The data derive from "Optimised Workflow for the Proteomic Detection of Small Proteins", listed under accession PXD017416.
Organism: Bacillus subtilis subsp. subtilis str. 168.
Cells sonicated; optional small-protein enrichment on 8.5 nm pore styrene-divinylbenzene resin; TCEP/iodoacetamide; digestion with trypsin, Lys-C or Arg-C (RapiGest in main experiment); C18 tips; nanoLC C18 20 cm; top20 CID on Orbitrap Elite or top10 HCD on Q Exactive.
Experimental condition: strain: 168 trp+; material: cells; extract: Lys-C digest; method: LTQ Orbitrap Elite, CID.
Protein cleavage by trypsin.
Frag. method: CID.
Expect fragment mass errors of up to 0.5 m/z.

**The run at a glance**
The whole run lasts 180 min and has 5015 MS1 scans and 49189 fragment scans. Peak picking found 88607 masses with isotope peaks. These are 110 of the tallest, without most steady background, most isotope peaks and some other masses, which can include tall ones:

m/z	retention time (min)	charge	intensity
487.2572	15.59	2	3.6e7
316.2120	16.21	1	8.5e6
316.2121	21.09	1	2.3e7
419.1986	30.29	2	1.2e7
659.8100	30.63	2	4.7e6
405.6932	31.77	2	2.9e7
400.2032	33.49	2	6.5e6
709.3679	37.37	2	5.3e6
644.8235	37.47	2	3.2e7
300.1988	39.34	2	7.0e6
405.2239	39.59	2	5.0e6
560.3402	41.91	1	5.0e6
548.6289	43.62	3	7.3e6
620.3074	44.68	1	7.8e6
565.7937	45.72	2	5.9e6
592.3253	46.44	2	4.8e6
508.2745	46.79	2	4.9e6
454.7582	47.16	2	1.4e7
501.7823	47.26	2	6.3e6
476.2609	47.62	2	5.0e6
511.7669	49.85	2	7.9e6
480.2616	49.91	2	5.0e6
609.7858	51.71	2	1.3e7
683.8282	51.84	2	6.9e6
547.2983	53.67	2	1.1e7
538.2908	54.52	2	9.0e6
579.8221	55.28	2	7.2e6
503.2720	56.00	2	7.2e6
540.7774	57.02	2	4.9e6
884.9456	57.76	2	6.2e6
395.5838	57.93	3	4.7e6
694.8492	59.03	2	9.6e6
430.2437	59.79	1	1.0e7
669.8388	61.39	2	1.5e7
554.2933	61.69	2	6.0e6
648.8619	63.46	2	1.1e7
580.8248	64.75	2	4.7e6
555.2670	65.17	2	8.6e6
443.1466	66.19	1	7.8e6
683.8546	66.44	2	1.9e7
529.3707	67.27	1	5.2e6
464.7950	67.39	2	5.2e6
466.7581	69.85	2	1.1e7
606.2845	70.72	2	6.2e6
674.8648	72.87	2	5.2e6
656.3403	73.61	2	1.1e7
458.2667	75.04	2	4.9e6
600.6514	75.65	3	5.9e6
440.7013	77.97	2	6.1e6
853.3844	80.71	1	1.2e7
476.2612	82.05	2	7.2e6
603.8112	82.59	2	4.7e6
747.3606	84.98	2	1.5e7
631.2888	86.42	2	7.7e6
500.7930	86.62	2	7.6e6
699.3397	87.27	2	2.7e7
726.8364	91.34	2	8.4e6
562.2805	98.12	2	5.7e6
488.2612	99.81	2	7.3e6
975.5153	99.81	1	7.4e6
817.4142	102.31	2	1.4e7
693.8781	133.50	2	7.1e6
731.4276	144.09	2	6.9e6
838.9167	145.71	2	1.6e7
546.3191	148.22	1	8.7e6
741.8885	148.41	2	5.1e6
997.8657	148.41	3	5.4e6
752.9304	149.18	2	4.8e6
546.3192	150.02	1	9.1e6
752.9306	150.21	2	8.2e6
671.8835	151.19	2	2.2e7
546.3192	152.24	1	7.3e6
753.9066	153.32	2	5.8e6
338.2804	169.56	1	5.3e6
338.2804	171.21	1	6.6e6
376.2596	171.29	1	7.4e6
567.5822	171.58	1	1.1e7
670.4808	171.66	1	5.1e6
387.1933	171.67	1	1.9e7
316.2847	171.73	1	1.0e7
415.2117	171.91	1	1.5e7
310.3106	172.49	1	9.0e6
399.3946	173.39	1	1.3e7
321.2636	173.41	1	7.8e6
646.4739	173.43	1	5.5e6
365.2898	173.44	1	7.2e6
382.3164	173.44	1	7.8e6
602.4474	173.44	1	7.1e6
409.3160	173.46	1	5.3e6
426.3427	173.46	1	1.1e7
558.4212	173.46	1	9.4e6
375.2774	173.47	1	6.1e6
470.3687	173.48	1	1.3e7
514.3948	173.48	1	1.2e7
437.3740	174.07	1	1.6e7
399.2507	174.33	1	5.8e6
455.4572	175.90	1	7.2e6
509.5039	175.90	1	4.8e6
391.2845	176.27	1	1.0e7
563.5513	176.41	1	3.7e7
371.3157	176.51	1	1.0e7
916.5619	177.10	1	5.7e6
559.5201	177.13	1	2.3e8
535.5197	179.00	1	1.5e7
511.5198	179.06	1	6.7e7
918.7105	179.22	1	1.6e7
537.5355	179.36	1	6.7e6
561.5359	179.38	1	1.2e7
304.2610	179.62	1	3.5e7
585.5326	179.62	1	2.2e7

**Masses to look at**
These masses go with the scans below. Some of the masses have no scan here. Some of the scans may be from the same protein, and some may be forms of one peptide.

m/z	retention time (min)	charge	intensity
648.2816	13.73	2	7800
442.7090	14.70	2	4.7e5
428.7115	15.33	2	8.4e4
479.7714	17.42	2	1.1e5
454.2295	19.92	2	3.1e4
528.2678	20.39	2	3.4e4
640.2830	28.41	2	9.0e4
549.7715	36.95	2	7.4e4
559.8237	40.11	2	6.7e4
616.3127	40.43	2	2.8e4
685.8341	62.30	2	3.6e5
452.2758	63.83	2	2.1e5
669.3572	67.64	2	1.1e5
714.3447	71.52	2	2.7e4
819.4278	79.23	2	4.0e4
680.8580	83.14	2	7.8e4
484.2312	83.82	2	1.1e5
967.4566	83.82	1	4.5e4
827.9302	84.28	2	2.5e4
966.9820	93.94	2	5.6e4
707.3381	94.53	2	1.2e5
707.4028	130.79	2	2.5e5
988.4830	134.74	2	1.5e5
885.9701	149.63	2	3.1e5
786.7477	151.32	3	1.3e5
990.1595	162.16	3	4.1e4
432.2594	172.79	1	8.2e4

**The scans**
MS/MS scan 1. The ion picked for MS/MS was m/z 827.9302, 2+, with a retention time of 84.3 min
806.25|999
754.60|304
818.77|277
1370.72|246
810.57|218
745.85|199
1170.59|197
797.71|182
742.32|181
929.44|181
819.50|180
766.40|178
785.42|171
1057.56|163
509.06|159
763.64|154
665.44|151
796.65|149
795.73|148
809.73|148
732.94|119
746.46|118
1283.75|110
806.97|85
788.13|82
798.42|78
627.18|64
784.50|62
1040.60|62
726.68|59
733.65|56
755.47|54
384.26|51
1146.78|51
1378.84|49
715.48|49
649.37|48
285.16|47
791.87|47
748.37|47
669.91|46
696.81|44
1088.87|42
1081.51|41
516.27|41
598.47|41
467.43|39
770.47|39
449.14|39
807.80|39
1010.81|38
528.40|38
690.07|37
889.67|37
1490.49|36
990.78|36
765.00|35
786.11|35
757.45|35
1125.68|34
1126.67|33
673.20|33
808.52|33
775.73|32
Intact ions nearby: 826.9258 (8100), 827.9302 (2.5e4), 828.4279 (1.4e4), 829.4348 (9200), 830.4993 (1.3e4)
Leading candidate: (carb)-LKSIIQYTGVSDC(cam)K
Assignment confidence: about even
Alternative assignments: LK(carb)SIIQYTGVSDC(cam)K - about even
These differ only in where the modification sits.
Assignments under the best match: b2 (285.16) | b4-H2O (467.43) | y4 (509.06) | b5 (598.47) | y6 (665.44) | y7-H2O (748.37) | y7 (766.40) | p-H2O^2 (818.77) | b7 (889.67) | y8 (929.44) | y9 (1057.56) | b10 (1146.78) | y10 (1170.59) | y11 (1283.75) | y12 (1370.72)

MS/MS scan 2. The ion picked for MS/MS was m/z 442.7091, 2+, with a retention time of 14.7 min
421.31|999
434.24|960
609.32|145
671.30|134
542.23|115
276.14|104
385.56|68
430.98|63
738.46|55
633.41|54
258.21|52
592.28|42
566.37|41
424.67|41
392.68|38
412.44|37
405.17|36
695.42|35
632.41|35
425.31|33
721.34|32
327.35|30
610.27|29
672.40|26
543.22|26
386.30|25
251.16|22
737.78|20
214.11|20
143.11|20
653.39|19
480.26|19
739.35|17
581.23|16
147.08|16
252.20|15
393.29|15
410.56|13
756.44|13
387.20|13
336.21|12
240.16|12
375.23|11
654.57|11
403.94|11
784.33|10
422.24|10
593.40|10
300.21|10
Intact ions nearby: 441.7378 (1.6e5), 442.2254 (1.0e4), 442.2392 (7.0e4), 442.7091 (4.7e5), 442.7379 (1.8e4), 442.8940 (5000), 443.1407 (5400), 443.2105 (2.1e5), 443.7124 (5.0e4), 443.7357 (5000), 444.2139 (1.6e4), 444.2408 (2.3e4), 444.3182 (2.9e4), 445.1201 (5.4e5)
Leading candidate: (carb)-GLEHEEK
Assignment confidence: highly likely
Alternative assignments: -
Assignments: y1 (147.08) | b2 (214.11) | y2-H2O (258.21) | y2 (276.14) | y6^2 (392.68) | y3 (405.17) | b4 (480.26) | y4 (542.23) | y4 M+1 (543.22) | b5 (609.32) | b5 M+1 (610.27) | y5 (671.30) | y5 M+1 (672.40)

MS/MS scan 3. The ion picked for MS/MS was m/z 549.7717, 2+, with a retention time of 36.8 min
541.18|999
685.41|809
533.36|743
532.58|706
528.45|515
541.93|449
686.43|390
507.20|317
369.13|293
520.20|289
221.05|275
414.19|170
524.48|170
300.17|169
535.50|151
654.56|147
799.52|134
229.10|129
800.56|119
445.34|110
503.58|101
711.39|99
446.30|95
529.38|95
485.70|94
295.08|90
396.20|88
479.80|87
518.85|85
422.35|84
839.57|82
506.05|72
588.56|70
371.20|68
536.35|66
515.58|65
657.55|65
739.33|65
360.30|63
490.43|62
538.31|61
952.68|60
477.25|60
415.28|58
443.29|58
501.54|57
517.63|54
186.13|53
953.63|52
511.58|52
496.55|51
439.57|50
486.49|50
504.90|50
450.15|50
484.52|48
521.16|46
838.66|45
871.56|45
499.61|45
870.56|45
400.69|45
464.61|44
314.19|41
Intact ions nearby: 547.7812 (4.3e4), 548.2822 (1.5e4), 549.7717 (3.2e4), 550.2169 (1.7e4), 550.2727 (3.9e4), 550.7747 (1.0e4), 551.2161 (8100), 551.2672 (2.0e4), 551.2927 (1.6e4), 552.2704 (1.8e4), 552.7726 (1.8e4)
Leading candidate: (carb)-GQANPPMVNK
Assignment confidence: highly likely
Alternative assignments: -
Assignments: b2 (229.10) | b3 (300.17) | y3 (360.30) | b4-H2O (396.20) | b4 (414.19) | b4 M+1 (415.28) | p-H2O^2 (541.18) | y6 (685.41) | y6 M+1 (686.43) | a7 (711.39) | b7 (739.33) | y7 (799.52) | y8 (870.56)

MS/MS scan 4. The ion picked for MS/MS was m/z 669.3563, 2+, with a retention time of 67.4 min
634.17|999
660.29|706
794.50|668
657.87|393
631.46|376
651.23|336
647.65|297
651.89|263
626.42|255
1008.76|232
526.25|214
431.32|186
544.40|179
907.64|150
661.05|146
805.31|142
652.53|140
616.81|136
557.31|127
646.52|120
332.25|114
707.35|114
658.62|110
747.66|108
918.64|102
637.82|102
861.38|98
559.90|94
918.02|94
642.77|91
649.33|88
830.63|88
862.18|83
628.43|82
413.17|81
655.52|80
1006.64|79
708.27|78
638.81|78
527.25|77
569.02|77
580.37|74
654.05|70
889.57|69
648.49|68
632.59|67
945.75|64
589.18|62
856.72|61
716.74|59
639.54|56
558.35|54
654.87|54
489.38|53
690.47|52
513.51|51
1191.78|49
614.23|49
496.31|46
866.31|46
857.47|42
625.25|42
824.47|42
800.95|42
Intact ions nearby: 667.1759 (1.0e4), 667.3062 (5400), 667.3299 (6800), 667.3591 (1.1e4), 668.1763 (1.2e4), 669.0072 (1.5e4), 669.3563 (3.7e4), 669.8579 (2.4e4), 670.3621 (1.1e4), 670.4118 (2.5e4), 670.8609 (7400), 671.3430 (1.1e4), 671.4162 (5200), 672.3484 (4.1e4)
Leading candidate: (cam)-GSQTLYSIVGQK
Assignment confidence: about even
Alternative assignments: -
Assignments: y3 (332.25) | b4 or y4 (431.32) | b5-H2O (526.25) | b5 or y5 (544.40) | y10^2 (569.02) | y6 (631.46) | y6 M+1 (632.59) | p-H2O^2 (660.29) | b6-NH3 (690.47) | b6 (707.35) | y7 (794.50) | y8 (907.64) | b9 (1006.64) | y9 (1008.76) | b11 (1191.78)

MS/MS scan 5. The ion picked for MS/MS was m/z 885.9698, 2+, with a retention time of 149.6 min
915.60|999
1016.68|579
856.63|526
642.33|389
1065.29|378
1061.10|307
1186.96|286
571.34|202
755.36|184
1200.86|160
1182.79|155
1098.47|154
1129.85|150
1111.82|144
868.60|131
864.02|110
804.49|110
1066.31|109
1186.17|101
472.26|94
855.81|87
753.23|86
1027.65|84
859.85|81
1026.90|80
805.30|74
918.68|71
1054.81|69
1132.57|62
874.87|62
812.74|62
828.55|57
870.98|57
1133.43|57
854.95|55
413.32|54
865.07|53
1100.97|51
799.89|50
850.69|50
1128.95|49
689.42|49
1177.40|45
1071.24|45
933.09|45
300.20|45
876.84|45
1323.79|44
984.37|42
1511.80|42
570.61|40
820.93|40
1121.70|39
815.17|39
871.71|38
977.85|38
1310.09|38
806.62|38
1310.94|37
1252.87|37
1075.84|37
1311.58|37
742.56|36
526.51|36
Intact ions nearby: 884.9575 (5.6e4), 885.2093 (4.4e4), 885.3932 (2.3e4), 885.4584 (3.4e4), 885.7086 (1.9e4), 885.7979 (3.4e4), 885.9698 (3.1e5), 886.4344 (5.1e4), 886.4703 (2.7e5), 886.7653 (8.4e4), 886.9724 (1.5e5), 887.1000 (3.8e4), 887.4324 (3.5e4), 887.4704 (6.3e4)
Leading candidate: (carb)-ELADVALTPEGLAGMIK
Assignment confidence: highly likely
Alternative assignments: -
Assignments: b4 (472.26) | b5 (571.34) | b6 (642.33) | y7 (689.42) | b7 (755.36) | a8 (828.55) | b8 (856.63) | y9 (915.60) | y10 (1016.68) | y11-H2O or a11 (1111.82) | b11-H2O (1121.70) | y11 (1129.85) | y12-H2O (1182.79) | y12 (1200.86) | b12 (1252.87) | b13 (1323.79) | b15 (1511.80)

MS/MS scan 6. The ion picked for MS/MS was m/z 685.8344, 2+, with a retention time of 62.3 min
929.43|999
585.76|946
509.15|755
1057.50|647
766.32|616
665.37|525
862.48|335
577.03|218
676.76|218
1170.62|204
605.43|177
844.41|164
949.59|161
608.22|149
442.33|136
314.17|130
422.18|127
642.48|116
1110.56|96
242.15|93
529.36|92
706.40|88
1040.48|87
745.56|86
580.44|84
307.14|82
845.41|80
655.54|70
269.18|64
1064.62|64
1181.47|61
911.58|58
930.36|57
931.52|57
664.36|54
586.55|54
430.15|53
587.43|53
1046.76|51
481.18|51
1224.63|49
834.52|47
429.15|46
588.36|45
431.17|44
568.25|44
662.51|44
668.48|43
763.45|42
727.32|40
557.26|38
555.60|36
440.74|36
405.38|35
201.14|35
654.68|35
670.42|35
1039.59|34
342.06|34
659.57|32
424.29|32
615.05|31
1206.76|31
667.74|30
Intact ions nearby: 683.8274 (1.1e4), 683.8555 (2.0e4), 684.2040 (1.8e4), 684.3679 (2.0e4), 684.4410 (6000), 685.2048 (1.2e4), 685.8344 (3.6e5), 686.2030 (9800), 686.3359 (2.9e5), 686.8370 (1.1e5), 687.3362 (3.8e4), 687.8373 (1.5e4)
Leading candidate: SIIQYTGVSDC(cam)K
Assignment confidence: almost certain
Alternative assignments: -
Assignments: b2 (201.14) | y2 (307.14) | b3 (314.17) | y3 (422.18) | b4-H2O (424.29) | b4 (442.33) | y4 (509.15) | y9^2 (529.36) | y10-H2O^2 (577.03) | y10^2 (585.76) | b5 (605.43) | y5 (608.22) | y11^2 (642.48) | y6 (665.37) | p-H2O^2 (676.76) | b6 (706.40) | b7 (763.45) | y7 (766.32) | a8 (834.52) | b8-H2O (844.41) | b8 (862.48) | y8 (929.43) | y8 M+1 (930.36) | b9 (949.59) | y9-H2O (1039.59) | y9-NH3 (1040.48) | y9 (1057.50) | b10 (1064.62) | y10 (1170.62) | b11 (1224.63)

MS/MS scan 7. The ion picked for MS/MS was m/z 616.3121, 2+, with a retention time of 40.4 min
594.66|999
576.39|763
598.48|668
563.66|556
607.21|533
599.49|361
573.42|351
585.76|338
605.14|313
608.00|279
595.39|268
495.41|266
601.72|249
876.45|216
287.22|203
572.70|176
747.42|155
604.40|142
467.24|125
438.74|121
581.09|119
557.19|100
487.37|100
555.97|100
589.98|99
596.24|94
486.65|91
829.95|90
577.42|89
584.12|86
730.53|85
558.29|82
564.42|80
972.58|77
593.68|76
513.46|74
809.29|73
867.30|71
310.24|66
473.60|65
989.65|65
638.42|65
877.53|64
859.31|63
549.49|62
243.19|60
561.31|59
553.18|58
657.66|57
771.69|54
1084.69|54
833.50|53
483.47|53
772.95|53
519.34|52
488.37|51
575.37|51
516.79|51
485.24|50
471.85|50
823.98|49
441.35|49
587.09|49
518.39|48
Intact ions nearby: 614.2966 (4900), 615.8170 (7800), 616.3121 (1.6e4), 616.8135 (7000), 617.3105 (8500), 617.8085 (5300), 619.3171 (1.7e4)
Leading candidate: ELIEK(carb)GGDAEK
Assignment confidence: highly likely
Alternative assignments: -
Assignments: b2 (243.19) | y8^2 (438.74) | b4-H2O (467.24) | b4 (485.24) | y9^2 (495.41) | y5 (519.34) | y6 (576.39) | y6 M+1 (577.42) | p-H2O^2 (607.21) | b5-H2O (638.42) | y7 (747.42) | y8 (876.45) | y8 M+1 (877.53) | y9-NH3 (972.58) | y9 (989.65) | y10-H2O (1084.69)

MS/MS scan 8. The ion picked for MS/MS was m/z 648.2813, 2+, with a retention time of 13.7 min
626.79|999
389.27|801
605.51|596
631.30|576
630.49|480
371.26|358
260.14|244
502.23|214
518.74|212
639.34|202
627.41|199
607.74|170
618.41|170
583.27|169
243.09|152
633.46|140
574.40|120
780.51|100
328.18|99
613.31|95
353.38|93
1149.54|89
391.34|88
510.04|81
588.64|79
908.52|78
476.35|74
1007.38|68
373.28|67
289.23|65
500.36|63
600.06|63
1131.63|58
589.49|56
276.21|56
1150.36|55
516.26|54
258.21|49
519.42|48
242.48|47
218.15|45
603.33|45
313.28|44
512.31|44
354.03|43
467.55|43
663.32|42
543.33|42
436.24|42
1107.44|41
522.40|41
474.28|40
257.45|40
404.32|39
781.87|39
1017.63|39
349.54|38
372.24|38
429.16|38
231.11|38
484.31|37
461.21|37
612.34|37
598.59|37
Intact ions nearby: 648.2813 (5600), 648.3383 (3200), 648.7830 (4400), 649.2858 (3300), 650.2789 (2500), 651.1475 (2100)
Leading candidate: (carb)-SEQQM(ox)TNEAAK
Assignment confidence: highly likely
Alternative assignments: -
Assignments: y2 (218.15) | b2 (260.14) | y3 (289.23) | b3-NH3 (371.26) | b3-NH3 M+1 (372.24) | y9-H2O^2 (510.04) | b4 (516.26) | y9^2 (518.74) | y10-H2O^2 (574.40) | y10^2 (583.27) | y6 (633.46) | p-H2O^2 (639.34) | b5 (663.32) | y7 (780.51) | y8 (908.52) | b8 (1007.38) | b10-H2O (1131.63) | b10 (1149.54) | b10 M+1 (1150.36)

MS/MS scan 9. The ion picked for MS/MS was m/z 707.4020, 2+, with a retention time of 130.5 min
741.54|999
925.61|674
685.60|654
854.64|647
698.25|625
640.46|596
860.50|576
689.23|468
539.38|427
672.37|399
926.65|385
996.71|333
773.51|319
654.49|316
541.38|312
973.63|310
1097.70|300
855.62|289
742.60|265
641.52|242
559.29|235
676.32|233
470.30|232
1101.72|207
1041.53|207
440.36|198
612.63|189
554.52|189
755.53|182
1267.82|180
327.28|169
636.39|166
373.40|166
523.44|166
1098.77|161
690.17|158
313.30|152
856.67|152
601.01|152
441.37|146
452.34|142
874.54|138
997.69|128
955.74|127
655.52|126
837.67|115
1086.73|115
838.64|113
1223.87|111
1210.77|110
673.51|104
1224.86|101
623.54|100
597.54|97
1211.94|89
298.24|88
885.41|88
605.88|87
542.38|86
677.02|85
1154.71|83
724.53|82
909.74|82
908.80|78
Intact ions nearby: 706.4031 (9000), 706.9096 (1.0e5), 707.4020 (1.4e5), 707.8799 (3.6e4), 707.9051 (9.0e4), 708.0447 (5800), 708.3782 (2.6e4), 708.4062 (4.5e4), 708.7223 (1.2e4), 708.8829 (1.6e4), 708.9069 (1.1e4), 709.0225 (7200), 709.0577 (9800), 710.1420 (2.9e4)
Leading candidate: (carb)-GLVQISDEGVLLK
Assignment confidence: highly likely
Alternative assignments: -
Assignments: b3 (313.30) | y3 (373.40) | b5 (554.52) | y11^2 (601.01) | p-H2O^2 (698.25) | y7-H2O (755.53) | y7 (773.51) | y8 (860.50) | b8 (885.41) | y9 (973.63) | b10 (1041.53) | y10 (1101.72) | b11 (1154.71) | b12 (1267.82)

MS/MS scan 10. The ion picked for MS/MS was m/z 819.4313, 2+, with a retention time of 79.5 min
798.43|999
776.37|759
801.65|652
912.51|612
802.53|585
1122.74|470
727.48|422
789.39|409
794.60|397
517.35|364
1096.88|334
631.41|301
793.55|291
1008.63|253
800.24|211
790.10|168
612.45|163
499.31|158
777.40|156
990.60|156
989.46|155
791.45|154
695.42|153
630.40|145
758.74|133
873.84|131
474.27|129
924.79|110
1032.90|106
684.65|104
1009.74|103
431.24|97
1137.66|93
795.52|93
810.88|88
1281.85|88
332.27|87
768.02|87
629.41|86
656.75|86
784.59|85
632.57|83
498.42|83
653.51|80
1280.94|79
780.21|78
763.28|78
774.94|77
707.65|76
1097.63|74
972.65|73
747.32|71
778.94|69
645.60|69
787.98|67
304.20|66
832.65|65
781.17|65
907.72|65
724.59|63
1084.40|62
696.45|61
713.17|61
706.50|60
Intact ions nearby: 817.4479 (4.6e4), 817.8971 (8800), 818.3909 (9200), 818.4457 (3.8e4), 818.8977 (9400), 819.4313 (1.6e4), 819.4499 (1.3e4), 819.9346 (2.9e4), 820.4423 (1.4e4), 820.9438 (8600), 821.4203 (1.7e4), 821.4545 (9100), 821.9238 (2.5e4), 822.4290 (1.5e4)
Leading candidate: (carb)-EGKGSQTLYSIVGQK
Assignment confidence: more likely than not
Alternative assignments: -
Assignments: y3 (332.27) | y4 (431.24) | a5 (474.27) | b6-H2O or y11^2 (612.45) | b6 (630.40) | y6 (631.41) | y6 M+1 (632.57) | y14-H2O^2 (724.59) | y7 (794.60) | y7 M+1 (795.52) | y8 (907.72) | b9-H2O (989.46) | b9-NH3 or y9-H2O (990.60) | y9 (1008.63) | y9 M+1 (1009.74) | y12 (1280.94)

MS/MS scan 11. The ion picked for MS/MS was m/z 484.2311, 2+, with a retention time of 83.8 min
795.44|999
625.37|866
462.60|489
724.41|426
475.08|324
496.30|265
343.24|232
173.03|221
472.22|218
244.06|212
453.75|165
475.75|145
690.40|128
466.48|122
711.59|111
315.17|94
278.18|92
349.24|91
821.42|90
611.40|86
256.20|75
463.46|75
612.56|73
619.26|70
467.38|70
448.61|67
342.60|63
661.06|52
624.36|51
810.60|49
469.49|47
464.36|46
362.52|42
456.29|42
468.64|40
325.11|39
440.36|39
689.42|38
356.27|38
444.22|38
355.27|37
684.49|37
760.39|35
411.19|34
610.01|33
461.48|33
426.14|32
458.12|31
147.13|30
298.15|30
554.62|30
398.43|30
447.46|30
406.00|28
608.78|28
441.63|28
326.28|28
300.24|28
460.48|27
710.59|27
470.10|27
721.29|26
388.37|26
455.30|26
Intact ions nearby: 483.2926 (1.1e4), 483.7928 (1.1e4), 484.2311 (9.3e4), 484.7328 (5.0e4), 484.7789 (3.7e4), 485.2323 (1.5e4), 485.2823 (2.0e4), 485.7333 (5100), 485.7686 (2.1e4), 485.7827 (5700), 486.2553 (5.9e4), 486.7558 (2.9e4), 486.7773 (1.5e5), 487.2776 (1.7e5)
Leading candidate: (carb)-EAVEFAMK
Assignment confidence: highly likely
Alternative assignments: -
Assignments: y1 (147.13) | b1 (173.03) | b2 (244.06) | y2 (278.18) | a3 (315.17) | b3-H2O (325.11) | b3 (343.24) | y3 (349.24) | a4 (444.22) | b4 (472.22) | p-H2O^2 (475.08) | y4 (496.30) | b5 (619.26) | y5 (625.37) | b6 (690.40) | y6 (724.41) | y7 (795.44) | b7 (821.42)

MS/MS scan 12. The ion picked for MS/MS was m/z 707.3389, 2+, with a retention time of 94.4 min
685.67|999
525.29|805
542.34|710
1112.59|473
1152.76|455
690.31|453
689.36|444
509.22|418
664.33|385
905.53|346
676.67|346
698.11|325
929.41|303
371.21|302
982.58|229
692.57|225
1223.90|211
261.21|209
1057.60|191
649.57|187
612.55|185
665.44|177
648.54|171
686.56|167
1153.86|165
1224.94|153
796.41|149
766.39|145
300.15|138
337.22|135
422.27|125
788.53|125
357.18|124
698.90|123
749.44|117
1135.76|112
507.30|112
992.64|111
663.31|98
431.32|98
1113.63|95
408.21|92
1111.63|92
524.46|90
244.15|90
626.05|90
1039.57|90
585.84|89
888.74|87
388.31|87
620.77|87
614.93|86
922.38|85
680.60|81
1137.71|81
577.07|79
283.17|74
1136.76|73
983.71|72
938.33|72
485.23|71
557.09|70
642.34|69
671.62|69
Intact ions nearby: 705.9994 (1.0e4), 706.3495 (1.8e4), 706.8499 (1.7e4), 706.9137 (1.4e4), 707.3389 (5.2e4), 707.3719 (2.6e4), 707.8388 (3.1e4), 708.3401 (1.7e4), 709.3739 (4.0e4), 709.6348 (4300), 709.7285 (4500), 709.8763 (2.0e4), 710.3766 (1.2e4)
Relative to scan 6, the neutral mass is about 43.01 Da heavier. Shared peaks include that scan's y3, y4, y7, y8, y9, y10^2 and y11^2. Shifted by that mass: scan 6's b2 to 244.15, b3 to 357.18, b4 to 485.23, b5 to 648.54, b6 to 749.44.
Leading candidate: (carb)-SIIQYTGVSDC(cam)K
Assignment confidence: highly likely
Alternative assignments: -
Assignments: b2 (244.15) | b3 (357.18) | y3 (422.27) | b4 (485.23) | y4 (509.22) | y10-H2O^2 (577.07) | y10^2 (585.84) | y11^2 (642.34) | b5 (648.54) | p-H2O^2 (698.11) | b6 (749.44) | y7 (766.39) | b7-H2O (788.53) | b8 (905.53) | y8 (929.41) | b9 (992.64) | y9-H2O (1039.57) | y9 (1057.60)

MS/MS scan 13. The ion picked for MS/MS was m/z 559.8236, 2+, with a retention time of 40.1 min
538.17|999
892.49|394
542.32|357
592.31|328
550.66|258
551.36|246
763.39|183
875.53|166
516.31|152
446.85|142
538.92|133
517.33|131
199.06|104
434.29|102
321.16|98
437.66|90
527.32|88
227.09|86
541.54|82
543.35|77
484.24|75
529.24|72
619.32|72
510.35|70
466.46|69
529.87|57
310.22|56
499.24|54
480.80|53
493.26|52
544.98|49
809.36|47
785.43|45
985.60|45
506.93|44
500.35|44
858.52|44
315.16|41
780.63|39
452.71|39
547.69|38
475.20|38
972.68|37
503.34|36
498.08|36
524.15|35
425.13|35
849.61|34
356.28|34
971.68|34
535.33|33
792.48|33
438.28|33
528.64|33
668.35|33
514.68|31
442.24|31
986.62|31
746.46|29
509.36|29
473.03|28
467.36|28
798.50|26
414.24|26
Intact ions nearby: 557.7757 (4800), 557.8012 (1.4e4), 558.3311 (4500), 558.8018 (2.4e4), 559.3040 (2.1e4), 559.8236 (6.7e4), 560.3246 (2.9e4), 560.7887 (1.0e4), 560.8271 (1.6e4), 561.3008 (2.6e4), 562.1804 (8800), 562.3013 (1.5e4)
Leading candidate: LIEK(carb)GTISSK
Assignment confidence: highly likely
Alternative assignments: -
Assignments: a2 (199.06) | b2 (227.09) | y3 (321.16) | b3 (356.28) | y4 (434.29) | y8^2 (446.85) | a4 (499.24) | b4-H2O (509.36) | b4-NH3 (510.35) | b4 (527.32) | y5 (535.33) | p-H2O^2 (550.66) | y6 (592.31) | b6-NH3 (668.35) | y7-NH3 (746.46) | y7 (763.39) | b7 (798.50) | y8-NH3 (875.53) | y8 (892.49)

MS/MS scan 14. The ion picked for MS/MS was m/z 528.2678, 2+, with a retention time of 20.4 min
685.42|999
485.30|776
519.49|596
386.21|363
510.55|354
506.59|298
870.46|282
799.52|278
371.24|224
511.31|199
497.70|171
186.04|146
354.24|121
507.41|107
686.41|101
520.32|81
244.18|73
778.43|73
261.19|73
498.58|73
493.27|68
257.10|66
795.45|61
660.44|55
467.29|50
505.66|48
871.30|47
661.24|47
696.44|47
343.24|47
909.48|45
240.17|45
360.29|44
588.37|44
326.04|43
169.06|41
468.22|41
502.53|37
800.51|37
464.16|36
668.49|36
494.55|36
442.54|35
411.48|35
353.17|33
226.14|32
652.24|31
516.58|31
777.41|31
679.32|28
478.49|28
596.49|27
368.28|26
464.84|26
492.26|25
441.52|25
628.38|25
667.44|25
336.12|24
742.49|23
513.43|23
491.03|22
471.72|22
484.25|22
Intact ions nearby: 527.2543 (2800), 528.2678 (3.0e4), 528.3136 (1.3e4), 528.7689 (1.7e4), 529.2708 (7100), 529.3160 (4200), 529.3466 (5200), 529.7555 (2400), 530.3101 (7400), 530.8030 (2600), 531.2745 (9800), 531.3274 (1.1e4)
Relative to scan 3, this peptide measures about 43.01 Da lighter. Recurring here: scan 3's y3, y6, y7 and y8. Moved by the same mass: that scan's b2 to 186.04, b3 to 257.10, b4 to 371.24, b7 to 696.44.
Leading candidate: GQANPPMVNK
Assignment confidence: almost certain
Alternative assignments: -
Assignments: b2-NH3 (169.06) | b2 (186.04) | b3-NH3 (240.17) | y2-NH3 (244.18) | b3 (257.10) | y2 (261.19) | b4-H2O (353.17) | b4-NH3 (354.24) | y3 (360.29) | b4 (371.24) | p-H2O^2 (519.49) | y5 (588.37) | y6-H2O (667.44) | b7-NH3 (679.32) | y6 (685.42) | y6 M+1 (686.41) | b7 (696.44) | b8-H2O (777.41) | b8-NH3 (778.43) | b8 (795.45) | y7 (799.52) | y7 M+1 (800.51) | y8 (870.46) | y8 M+1 (871.30) | b9 (909.48)

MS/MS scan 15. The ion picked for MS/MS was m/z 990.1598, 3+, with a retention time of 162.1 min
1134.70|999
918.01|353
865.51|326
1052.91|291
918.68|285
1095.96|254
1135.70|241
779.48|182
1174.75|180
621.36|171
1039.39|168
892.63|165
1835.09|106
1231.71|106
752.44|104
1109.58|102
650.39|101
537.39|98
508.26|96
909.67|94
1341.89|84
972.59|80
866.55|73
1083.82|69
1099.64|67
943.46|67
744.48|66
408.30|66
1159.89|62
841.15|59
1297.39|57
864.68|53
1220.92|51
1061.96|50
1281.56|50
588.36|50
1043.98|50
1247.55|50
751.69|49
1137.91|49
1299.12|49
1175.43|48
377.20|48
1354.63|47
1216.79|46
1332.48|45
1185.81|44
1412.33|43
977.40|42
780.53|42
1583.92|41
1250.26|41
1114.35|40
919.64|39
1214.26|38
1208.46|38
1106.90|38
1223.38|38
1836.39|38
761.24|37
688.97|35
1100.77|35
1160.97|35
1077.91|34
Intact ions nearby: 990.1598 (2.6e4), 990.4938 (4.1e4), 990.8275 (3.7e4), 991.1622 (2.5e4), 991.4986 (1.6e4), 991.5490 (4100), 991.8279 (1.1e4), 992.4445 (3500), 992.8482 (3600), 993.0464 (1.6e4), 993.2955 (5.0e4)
Leading candidate: (carb)-ADFMLMILRPTMEELNQIELEFNK
Assignment confidence: highly likely
Alternative assignments: -
Assignments: b3 (377.20) | y3 (408.30) | b4 (508.26) | y4 (537.39) | b5 (621.36) | y5 (650.39) | y11^2 (688.97) | y12-H2O^2 (744.48) | b6 (752.44) | y6 (779.48) | y6 M+1 (780.53) | b7 (865.51) | b7 M+1 (866.55) | y7 (892.63) | y15^2 or b15^2 (918.01) | b17^2 (1039.39) | y17^2 (1052.91) | b18^2 (1095.96) | y18^2 (1109.58) | y9 or b9 (1134.70) | y19^2 (1174.75) | b20^2 (1216.79) | b10 (1231.71) | y15 or b15 (1835.09)

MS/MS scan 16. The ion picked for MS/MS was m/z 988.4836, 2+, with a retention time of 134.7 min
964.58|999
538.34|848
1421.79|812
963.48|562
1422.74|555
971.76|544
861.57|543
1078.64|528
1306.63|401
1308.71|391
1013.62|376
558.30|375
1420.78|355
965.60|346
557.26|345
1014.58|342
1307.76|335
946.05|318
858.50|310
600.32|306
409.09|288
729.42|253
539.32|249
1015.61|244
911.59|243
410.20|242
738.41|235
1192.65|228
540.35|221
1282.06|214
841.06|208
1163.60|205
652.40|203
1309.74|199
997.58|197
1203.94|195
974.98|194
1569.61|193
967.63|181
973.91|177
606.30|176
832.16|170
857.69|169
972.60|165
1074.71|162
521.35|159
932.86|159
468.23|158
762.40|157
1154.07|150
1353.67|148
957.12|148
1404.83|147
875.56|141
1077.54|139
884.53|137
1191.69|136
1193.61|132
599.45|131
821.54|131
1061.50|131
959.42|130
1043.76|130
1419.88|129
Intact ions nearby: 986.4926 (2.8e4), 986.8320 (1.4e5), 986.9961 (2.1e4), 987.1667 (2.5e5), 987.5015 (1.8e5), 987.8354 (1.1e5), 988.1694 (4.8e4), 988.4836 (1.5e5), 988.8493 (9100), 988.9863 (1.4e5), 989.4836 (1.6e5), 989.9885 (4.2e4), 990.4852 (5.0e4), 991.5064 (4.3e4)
Leading candidate: (carb)-LVTEALDNNPQSIEDFK
Assignment confidence: about even
Alternative assignments: -
Assignments: y3 (409.09) | b4-H2O (468.23) | y4 (538.34) | b5 (557.26) | b6-H2O (652.40) | y6 (738.41) | y8 (963.48) | b9 (1013.62) | y9 (1077.54) | y10 (1191.69) | y11 (1306.63) | y11 M+1 (1307.76) | y12 (1419.88) | b13-H2O (1420.78)

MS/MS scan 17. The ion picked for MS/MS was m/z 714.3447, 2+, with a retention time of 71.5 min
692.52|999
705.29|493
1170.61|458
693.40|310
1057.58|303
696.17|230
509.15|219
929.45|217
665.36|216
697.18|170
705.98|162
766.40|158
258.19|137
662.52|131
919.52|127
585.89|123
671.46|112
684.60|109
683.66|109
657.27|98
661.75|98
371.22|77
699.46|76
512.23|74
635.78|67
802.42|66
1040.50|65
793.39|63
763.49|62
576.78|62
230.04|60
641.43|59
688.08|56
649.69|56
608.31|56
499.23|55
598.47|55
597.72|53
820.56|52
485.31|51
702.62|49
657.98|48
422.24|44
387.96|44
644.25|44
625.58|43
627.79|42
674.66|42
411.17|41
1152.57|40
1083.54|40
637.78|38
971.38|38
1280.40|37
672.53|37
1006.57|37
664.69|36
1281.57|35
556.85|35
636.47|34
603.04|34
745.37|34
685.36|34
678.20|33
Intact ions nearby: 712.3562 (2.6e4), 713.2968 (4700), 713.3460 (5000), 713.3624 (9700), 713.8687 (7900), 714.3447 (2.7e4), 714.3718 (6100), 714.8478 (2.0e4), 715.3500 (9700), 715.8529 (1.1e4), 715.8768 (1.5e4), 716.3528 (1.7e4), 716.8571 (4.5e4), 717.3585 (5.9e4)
Compared with scan 6, the neutral mass is about 57.02 Da heavier. Shared peaks include scan 6's y4, y5, y6, y7, y8, y9, y10 and y10^2. Moved by the same mass: that scan's b2 to 258.19, b3 to 371.22, b4 to 499.23, b5 to 662.52, b6 to 763.49.
Leading candidate: (cam)-SIIQYTGVSDC(cam)K
Assignment confidence: more likely than not
Alternative assignments: -
Assignments: b2 (258.19) | b3 (371.22) | y3 (422.24) | b4 (499.23) | y4 (509.15) | y10^2 (585.89) | y5 (608.31) | b5 (662.52) | y6 (665.36) | p-H2O^2 (705.29) | b6-H2O (745.37) | b6 (763.49) | y7 (766.40) | b7-H2O (802.42) | b7 (820.56) | b8 (919.52) | y8 (929.45) | b9 (1006.57) | y9-NH3 (1040.50) | y9 (1057.58) | y10-H2O (1152.57) | y10 (1170.61)

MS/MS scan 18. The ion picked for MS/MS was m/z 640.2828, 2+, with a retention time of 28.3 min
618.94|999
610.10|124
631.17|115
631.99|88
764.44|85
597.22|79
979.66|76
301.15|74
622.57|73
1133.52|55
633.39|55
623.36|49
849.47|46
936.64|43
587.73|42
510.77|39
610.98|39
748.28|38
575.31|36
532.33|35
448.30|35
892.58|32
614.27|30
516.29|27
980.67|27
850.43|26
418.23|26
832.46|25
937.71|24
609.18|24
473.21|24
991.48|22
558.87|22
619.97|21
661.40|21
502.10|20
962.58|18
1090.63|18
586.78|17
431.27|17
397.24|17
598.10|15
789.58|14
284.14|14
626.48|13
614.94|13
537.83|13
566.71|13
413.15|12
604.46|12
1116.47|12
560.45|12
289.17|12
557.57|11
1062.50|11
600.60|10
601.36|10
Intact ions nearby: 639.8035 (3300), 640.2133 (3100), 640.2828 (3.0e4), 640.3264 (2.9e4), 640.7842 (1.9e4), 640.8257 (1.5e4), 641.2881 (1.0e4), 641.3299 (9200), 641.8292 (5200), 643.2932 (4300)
Compared with scan 8, this peptide measures about 16.00 Da lighter. Shared peaks include that scan's b4 and y6. Moved by the same mass, divided by the ion's charge: that scan's b8 to 991.48, b10 to 1133.52, y7 to 764.44, y8 to 892.58, y9^2 to 510.77.
Leading candidate: (carb)-SEQQMTNEAAK
Assignment confidence: highly likely
Alternative assignments: -
Assignments: y4 (418.23) | y9^2 (510.77) | b4 (516.29) | y5 (532.33) | y10^2 (575.31) | p-H2O^2 (631.17) | y6 (633.39) | b6 (748.28) | y7 (764.44) | y8 (892.58) | b8 (991.48) | b9 (1062.50) | b10 (1133.52)

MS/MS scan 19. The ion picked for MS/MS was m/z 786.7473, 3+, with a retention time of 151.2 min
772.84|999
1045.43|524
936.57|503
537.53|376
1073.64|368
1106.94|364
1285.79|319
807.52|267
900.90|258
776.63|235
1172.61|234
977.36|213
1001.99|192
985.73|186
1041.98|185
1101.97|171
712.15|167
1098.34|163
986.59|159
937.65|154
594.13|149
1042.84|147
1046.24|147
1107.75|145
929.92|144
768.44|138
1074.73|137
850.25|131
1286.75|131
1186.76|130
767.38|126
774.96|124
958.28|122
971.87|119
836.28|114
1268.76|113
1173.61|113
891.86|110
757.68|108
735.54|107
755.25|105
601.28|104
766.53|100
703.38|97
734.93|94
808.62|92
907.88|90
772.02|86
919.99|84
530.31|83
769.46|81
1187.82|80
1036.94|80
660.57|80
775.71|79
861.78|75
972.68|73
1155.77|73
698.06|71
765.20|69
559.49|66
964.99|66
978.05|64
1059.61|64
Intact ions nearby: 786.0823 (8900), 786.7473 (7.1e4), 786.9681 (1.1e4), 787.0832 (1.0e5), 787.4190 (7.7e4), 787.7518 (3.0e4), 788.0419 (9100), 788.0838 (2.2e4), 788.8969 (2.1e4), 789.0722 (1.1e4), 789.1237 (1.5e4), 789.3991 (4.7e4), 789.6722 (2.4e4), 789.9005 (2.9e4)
Leading candidate: (carb)-LLSSDERQSIIHEFTGLLEK
Assignment confidence: more likely than not
Alternative assignments: -
Assignments: b9^2 (530.31) | y9^2 (537.53) | y5 (559.49) | y10^2 (594.13) | y6 (660.57) | b12^2 (712.15) | b13^2 (776.63) | y7 (807.52) | y7 M+1 (808.62) | y14^2 (836.28) | b14^2 (850.25) | b16-H2O^2 (919.99) | y8 (936.57) | y8 M+1 (937.65) | y16^2 (958.28) | b17^2 (985.73) | y18^2 (1045.43) | b9 (1059.61) | y9 (1073.64) | y9 M+1 (1074.73) | y19^2 (1101.97) | b19^2 (1106.94) | b10 (1172.61) | b10 M+1 (1173.61) | y10 (1186.76) | y10 M+1 (1187.82) | b11 (1285.79) | b11 M+1 (1286.75)

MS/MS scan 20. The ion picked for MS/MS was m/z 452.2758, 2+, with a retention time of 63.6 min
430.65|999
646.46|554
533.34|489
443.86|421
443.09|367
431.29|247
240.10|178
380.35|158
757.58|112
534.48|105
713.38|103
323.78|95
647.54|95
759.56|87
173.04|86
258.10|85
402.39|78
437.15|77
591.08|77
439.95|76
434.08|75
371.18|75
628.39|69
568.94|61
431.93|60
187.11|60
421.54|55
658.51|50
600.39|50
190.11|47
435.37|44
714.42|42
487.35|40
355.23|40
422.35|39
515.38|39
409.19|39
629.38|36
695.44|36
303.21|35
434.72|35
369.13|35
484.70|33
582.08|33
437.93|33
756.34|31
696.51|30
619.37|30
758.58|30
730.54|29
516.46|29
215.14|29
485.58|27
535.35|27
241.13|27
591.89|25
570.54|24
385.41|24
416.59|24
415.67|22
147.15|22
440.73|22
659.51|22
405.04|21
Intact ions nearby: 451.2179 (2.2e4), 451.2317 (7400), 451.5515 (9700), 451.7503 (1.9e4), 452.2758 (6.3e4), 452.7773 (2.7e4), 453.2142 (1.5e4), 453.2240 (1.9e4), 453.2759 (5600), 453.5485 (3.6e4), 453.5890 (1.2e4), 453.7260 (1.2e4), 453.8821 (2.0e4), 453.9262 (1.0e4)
Leading candidate: (carb)-TILMRVK
Assignment confidence: more likely than not
Alternative assignments: -
Assignments: y1 (147.15) | b2-H2O (240.10) | b2 (258.10) | y5^2 (323.78) | b3 (371.18) | y6^2 (380.35) | y3 (402.39) | p-H2O^2 (443.09) | y4 (533.34) | y4 M+1 (534.48) | y5 (646.46) | y5 M+1 (647.54) | b5 (658.51) | b5 M+1 (659.51) | b6 (757.58) | b6 M+1 (758.58) | y6 (759.56)

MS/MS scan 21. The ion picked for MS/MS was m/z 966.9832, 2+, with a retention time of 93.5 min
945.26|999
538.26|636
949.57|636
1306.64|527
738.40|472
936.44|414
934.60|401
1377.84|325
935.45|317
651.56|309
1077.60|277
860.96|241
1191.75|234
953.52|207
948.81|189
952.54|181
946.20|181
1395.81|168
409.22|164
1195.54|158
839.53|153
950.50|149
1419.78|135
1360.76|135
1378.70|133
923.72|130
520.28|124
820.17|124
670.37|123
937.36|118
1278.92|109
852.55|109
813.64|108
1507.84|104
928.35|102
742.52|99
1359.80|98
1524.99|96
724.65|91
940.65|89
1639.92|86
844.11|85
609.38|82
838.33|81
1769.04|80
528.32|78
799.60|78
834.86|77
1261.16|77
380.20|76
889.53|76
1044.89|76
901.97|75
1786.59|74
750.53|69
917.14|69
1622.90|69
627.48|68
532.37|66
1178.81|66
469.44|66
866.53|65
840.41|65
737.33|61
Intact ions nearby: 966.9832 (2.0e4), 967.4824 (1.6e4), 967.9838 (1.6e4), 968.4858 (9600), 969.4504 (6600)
Leading candidate: LVTEALDNNPQSIEDFK
Assignment confidence: almost certain
Alternative assignments: -
Assignments: y3 (409.22) | y4-H2O (520.28) | y4 (538.26) | b6-H2O (609.38) | b6 (627.48) | y5 (651.56) | y6 (738.40) | b7 (742.52) | b8-NH3 (839.53) | b8-NH3 M+1 (840.41) | y15^2 (860.96) | y7 (866.53) | b9-H2O (952.54) | b9-NH3 (953.52) | y9 (1077.60) | y10 (1191.75) | b11 (1195.54) | y11 (1306.64) | b13-H2O (1377.84) | b13 (1395.81) | y12 (1419.78) | b14-NH3 (1507.84) | b15-NH3 (1622.90) | b15 (1639.92)

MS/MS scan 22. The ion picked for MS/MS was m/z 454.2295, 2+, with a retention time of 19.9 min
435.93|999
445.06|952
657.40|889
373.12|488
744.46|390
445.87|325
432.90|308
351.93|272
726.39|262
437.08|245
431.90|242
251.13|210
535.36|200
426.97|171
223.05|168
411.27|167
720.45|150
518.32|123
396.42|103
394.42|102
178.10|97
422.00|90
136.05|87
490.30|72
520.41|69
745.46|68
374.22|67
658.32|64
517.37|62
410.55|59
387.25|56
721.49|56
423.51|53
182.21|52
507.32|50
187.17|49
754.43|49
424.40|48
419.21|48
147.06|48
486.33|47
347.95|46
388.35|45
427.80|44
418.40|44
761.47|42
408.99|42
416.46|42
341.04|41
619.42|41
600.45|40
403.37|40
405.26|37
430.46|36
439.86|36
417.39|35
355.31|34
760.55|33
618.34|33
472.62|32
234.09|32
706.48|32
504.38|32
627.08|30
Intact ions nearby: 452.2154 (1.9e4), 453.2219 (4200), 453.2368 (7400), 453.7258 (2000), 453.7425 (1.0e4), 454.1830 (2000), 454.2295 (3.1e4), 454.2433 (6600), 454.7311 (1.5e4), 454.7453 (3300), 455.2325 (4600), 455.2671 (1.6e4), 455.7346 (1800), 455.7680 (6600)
Leading candidate: YSGNIPEK
Assignment confidence: highly likely
Alternative assignments: -
Assignments: y1 (147.06) | a2 (223.05) | b2 (251.13) | y3-H2O (355.31) | y3 (373.12) | y3 M+1 (374.22) | b4-NH3 (405.26) | b4 (422.00) | p-H2O^2 (445.06) | y4 (486.33) | b5-H2O (517.37) | b5-NH3 (518.32) | b5 (535.36) | y5 (600.45) | y6 (657.40) | y6 M+1 (658.32) | y7-H2O (726.39) | y7 (744.46) | y7 M+1 (745.46) | b7 (761.47)

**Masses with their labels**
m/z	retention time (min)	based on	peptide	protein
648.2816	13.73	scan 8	(carb)-SEQQM(ox)TNEAAK	chdC
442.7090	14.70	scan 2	(carb)-GLEHEEK	gatB
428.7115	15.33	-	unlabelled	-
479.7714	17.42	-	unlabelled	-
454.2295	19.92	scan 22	YSGNIPEK	yjbM
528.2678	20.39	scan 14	GQANPPMVNK	gatB
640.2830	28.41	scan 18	(carb)-SEQQMTNEAAK	chdC
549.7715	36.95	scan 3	(carb)-GQANPPMVNK	gatB
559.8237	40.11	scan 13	LIEK(carb)GTISSK	gatB
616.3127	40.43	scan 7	ELIEK(carb)GGDAEK	gatB
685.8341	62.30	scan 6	SIIQYTGVSDC(cam)K	gatB
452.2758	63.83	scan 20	(carb)-TILMRVK (uncertain)	gatB, if the peptide is right
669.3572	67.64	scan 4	(cam)-GSQTLYSIVGQK (uncertain)	chdC, if the peptide is right
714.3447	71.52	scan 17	(cam)-SIIQYTGVSDC(cam)K (uncertain)	gatB, if the peptide is right
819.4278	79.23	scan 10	(carb)-EGKGSQTLYSIVGQK (uncertain)	chdC, if the peptide is right
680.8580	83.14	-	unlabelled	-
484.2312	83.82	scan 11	(carb)-EAVEFAMK	gatB
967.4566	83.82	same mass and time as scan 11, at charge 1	(carb)-EAVEFAMK	gatB
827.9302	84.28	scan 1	(carb)-LKSIIQYTGVSDC(cam)K (site uncertain)	gatB
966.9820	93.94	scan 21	LVTEALDNNPQSIEDFK	gatB
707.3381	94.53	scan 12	(carb)-SIIQYTGVSDC(cam)K	gatB
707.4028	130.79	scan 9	(carb)-GLVQISDEGVLLK	gatB
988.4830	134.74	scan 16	(carb)-LVTEALDNNPQSIEDFK (uncertain)	gatB, if the peptide is right
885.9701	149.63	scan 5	(carb)-ELADVALTPEGLAGMIK	gatB
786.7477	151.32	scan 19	(carb)-LLSSDERQSIIHEFTGLLEK (uncertain)	chdC, if the peptide is right
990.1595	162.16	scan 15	(carb)-ADFMLMILRPTMEELNQIELEFNK	chdC
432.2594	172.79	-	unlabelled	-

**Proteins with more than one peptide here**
- Scans 1, 2, 3, 5, 6, 7, 9, 11, 12, 13, 14 and 21: 10 peptides of Aspartyl/glutamyl-tRNA(Asn/Gln) amidotransferase subunit B (gatB, O30509). These scans cover residues 54-61, 171-184, 224-230, 359-385, 393-403, 409-438 and 458-467 of its 476 residues. Scans 16, 17 and 20 may belong here too.
- Scans 8, 15 and 18: 2 peptides of Coproheme decarboxylase (chdC, P39645). These scans cover residues 2-12 and 74-97 of its 254 residues. Scans 4, 10 and 19 may belong here too.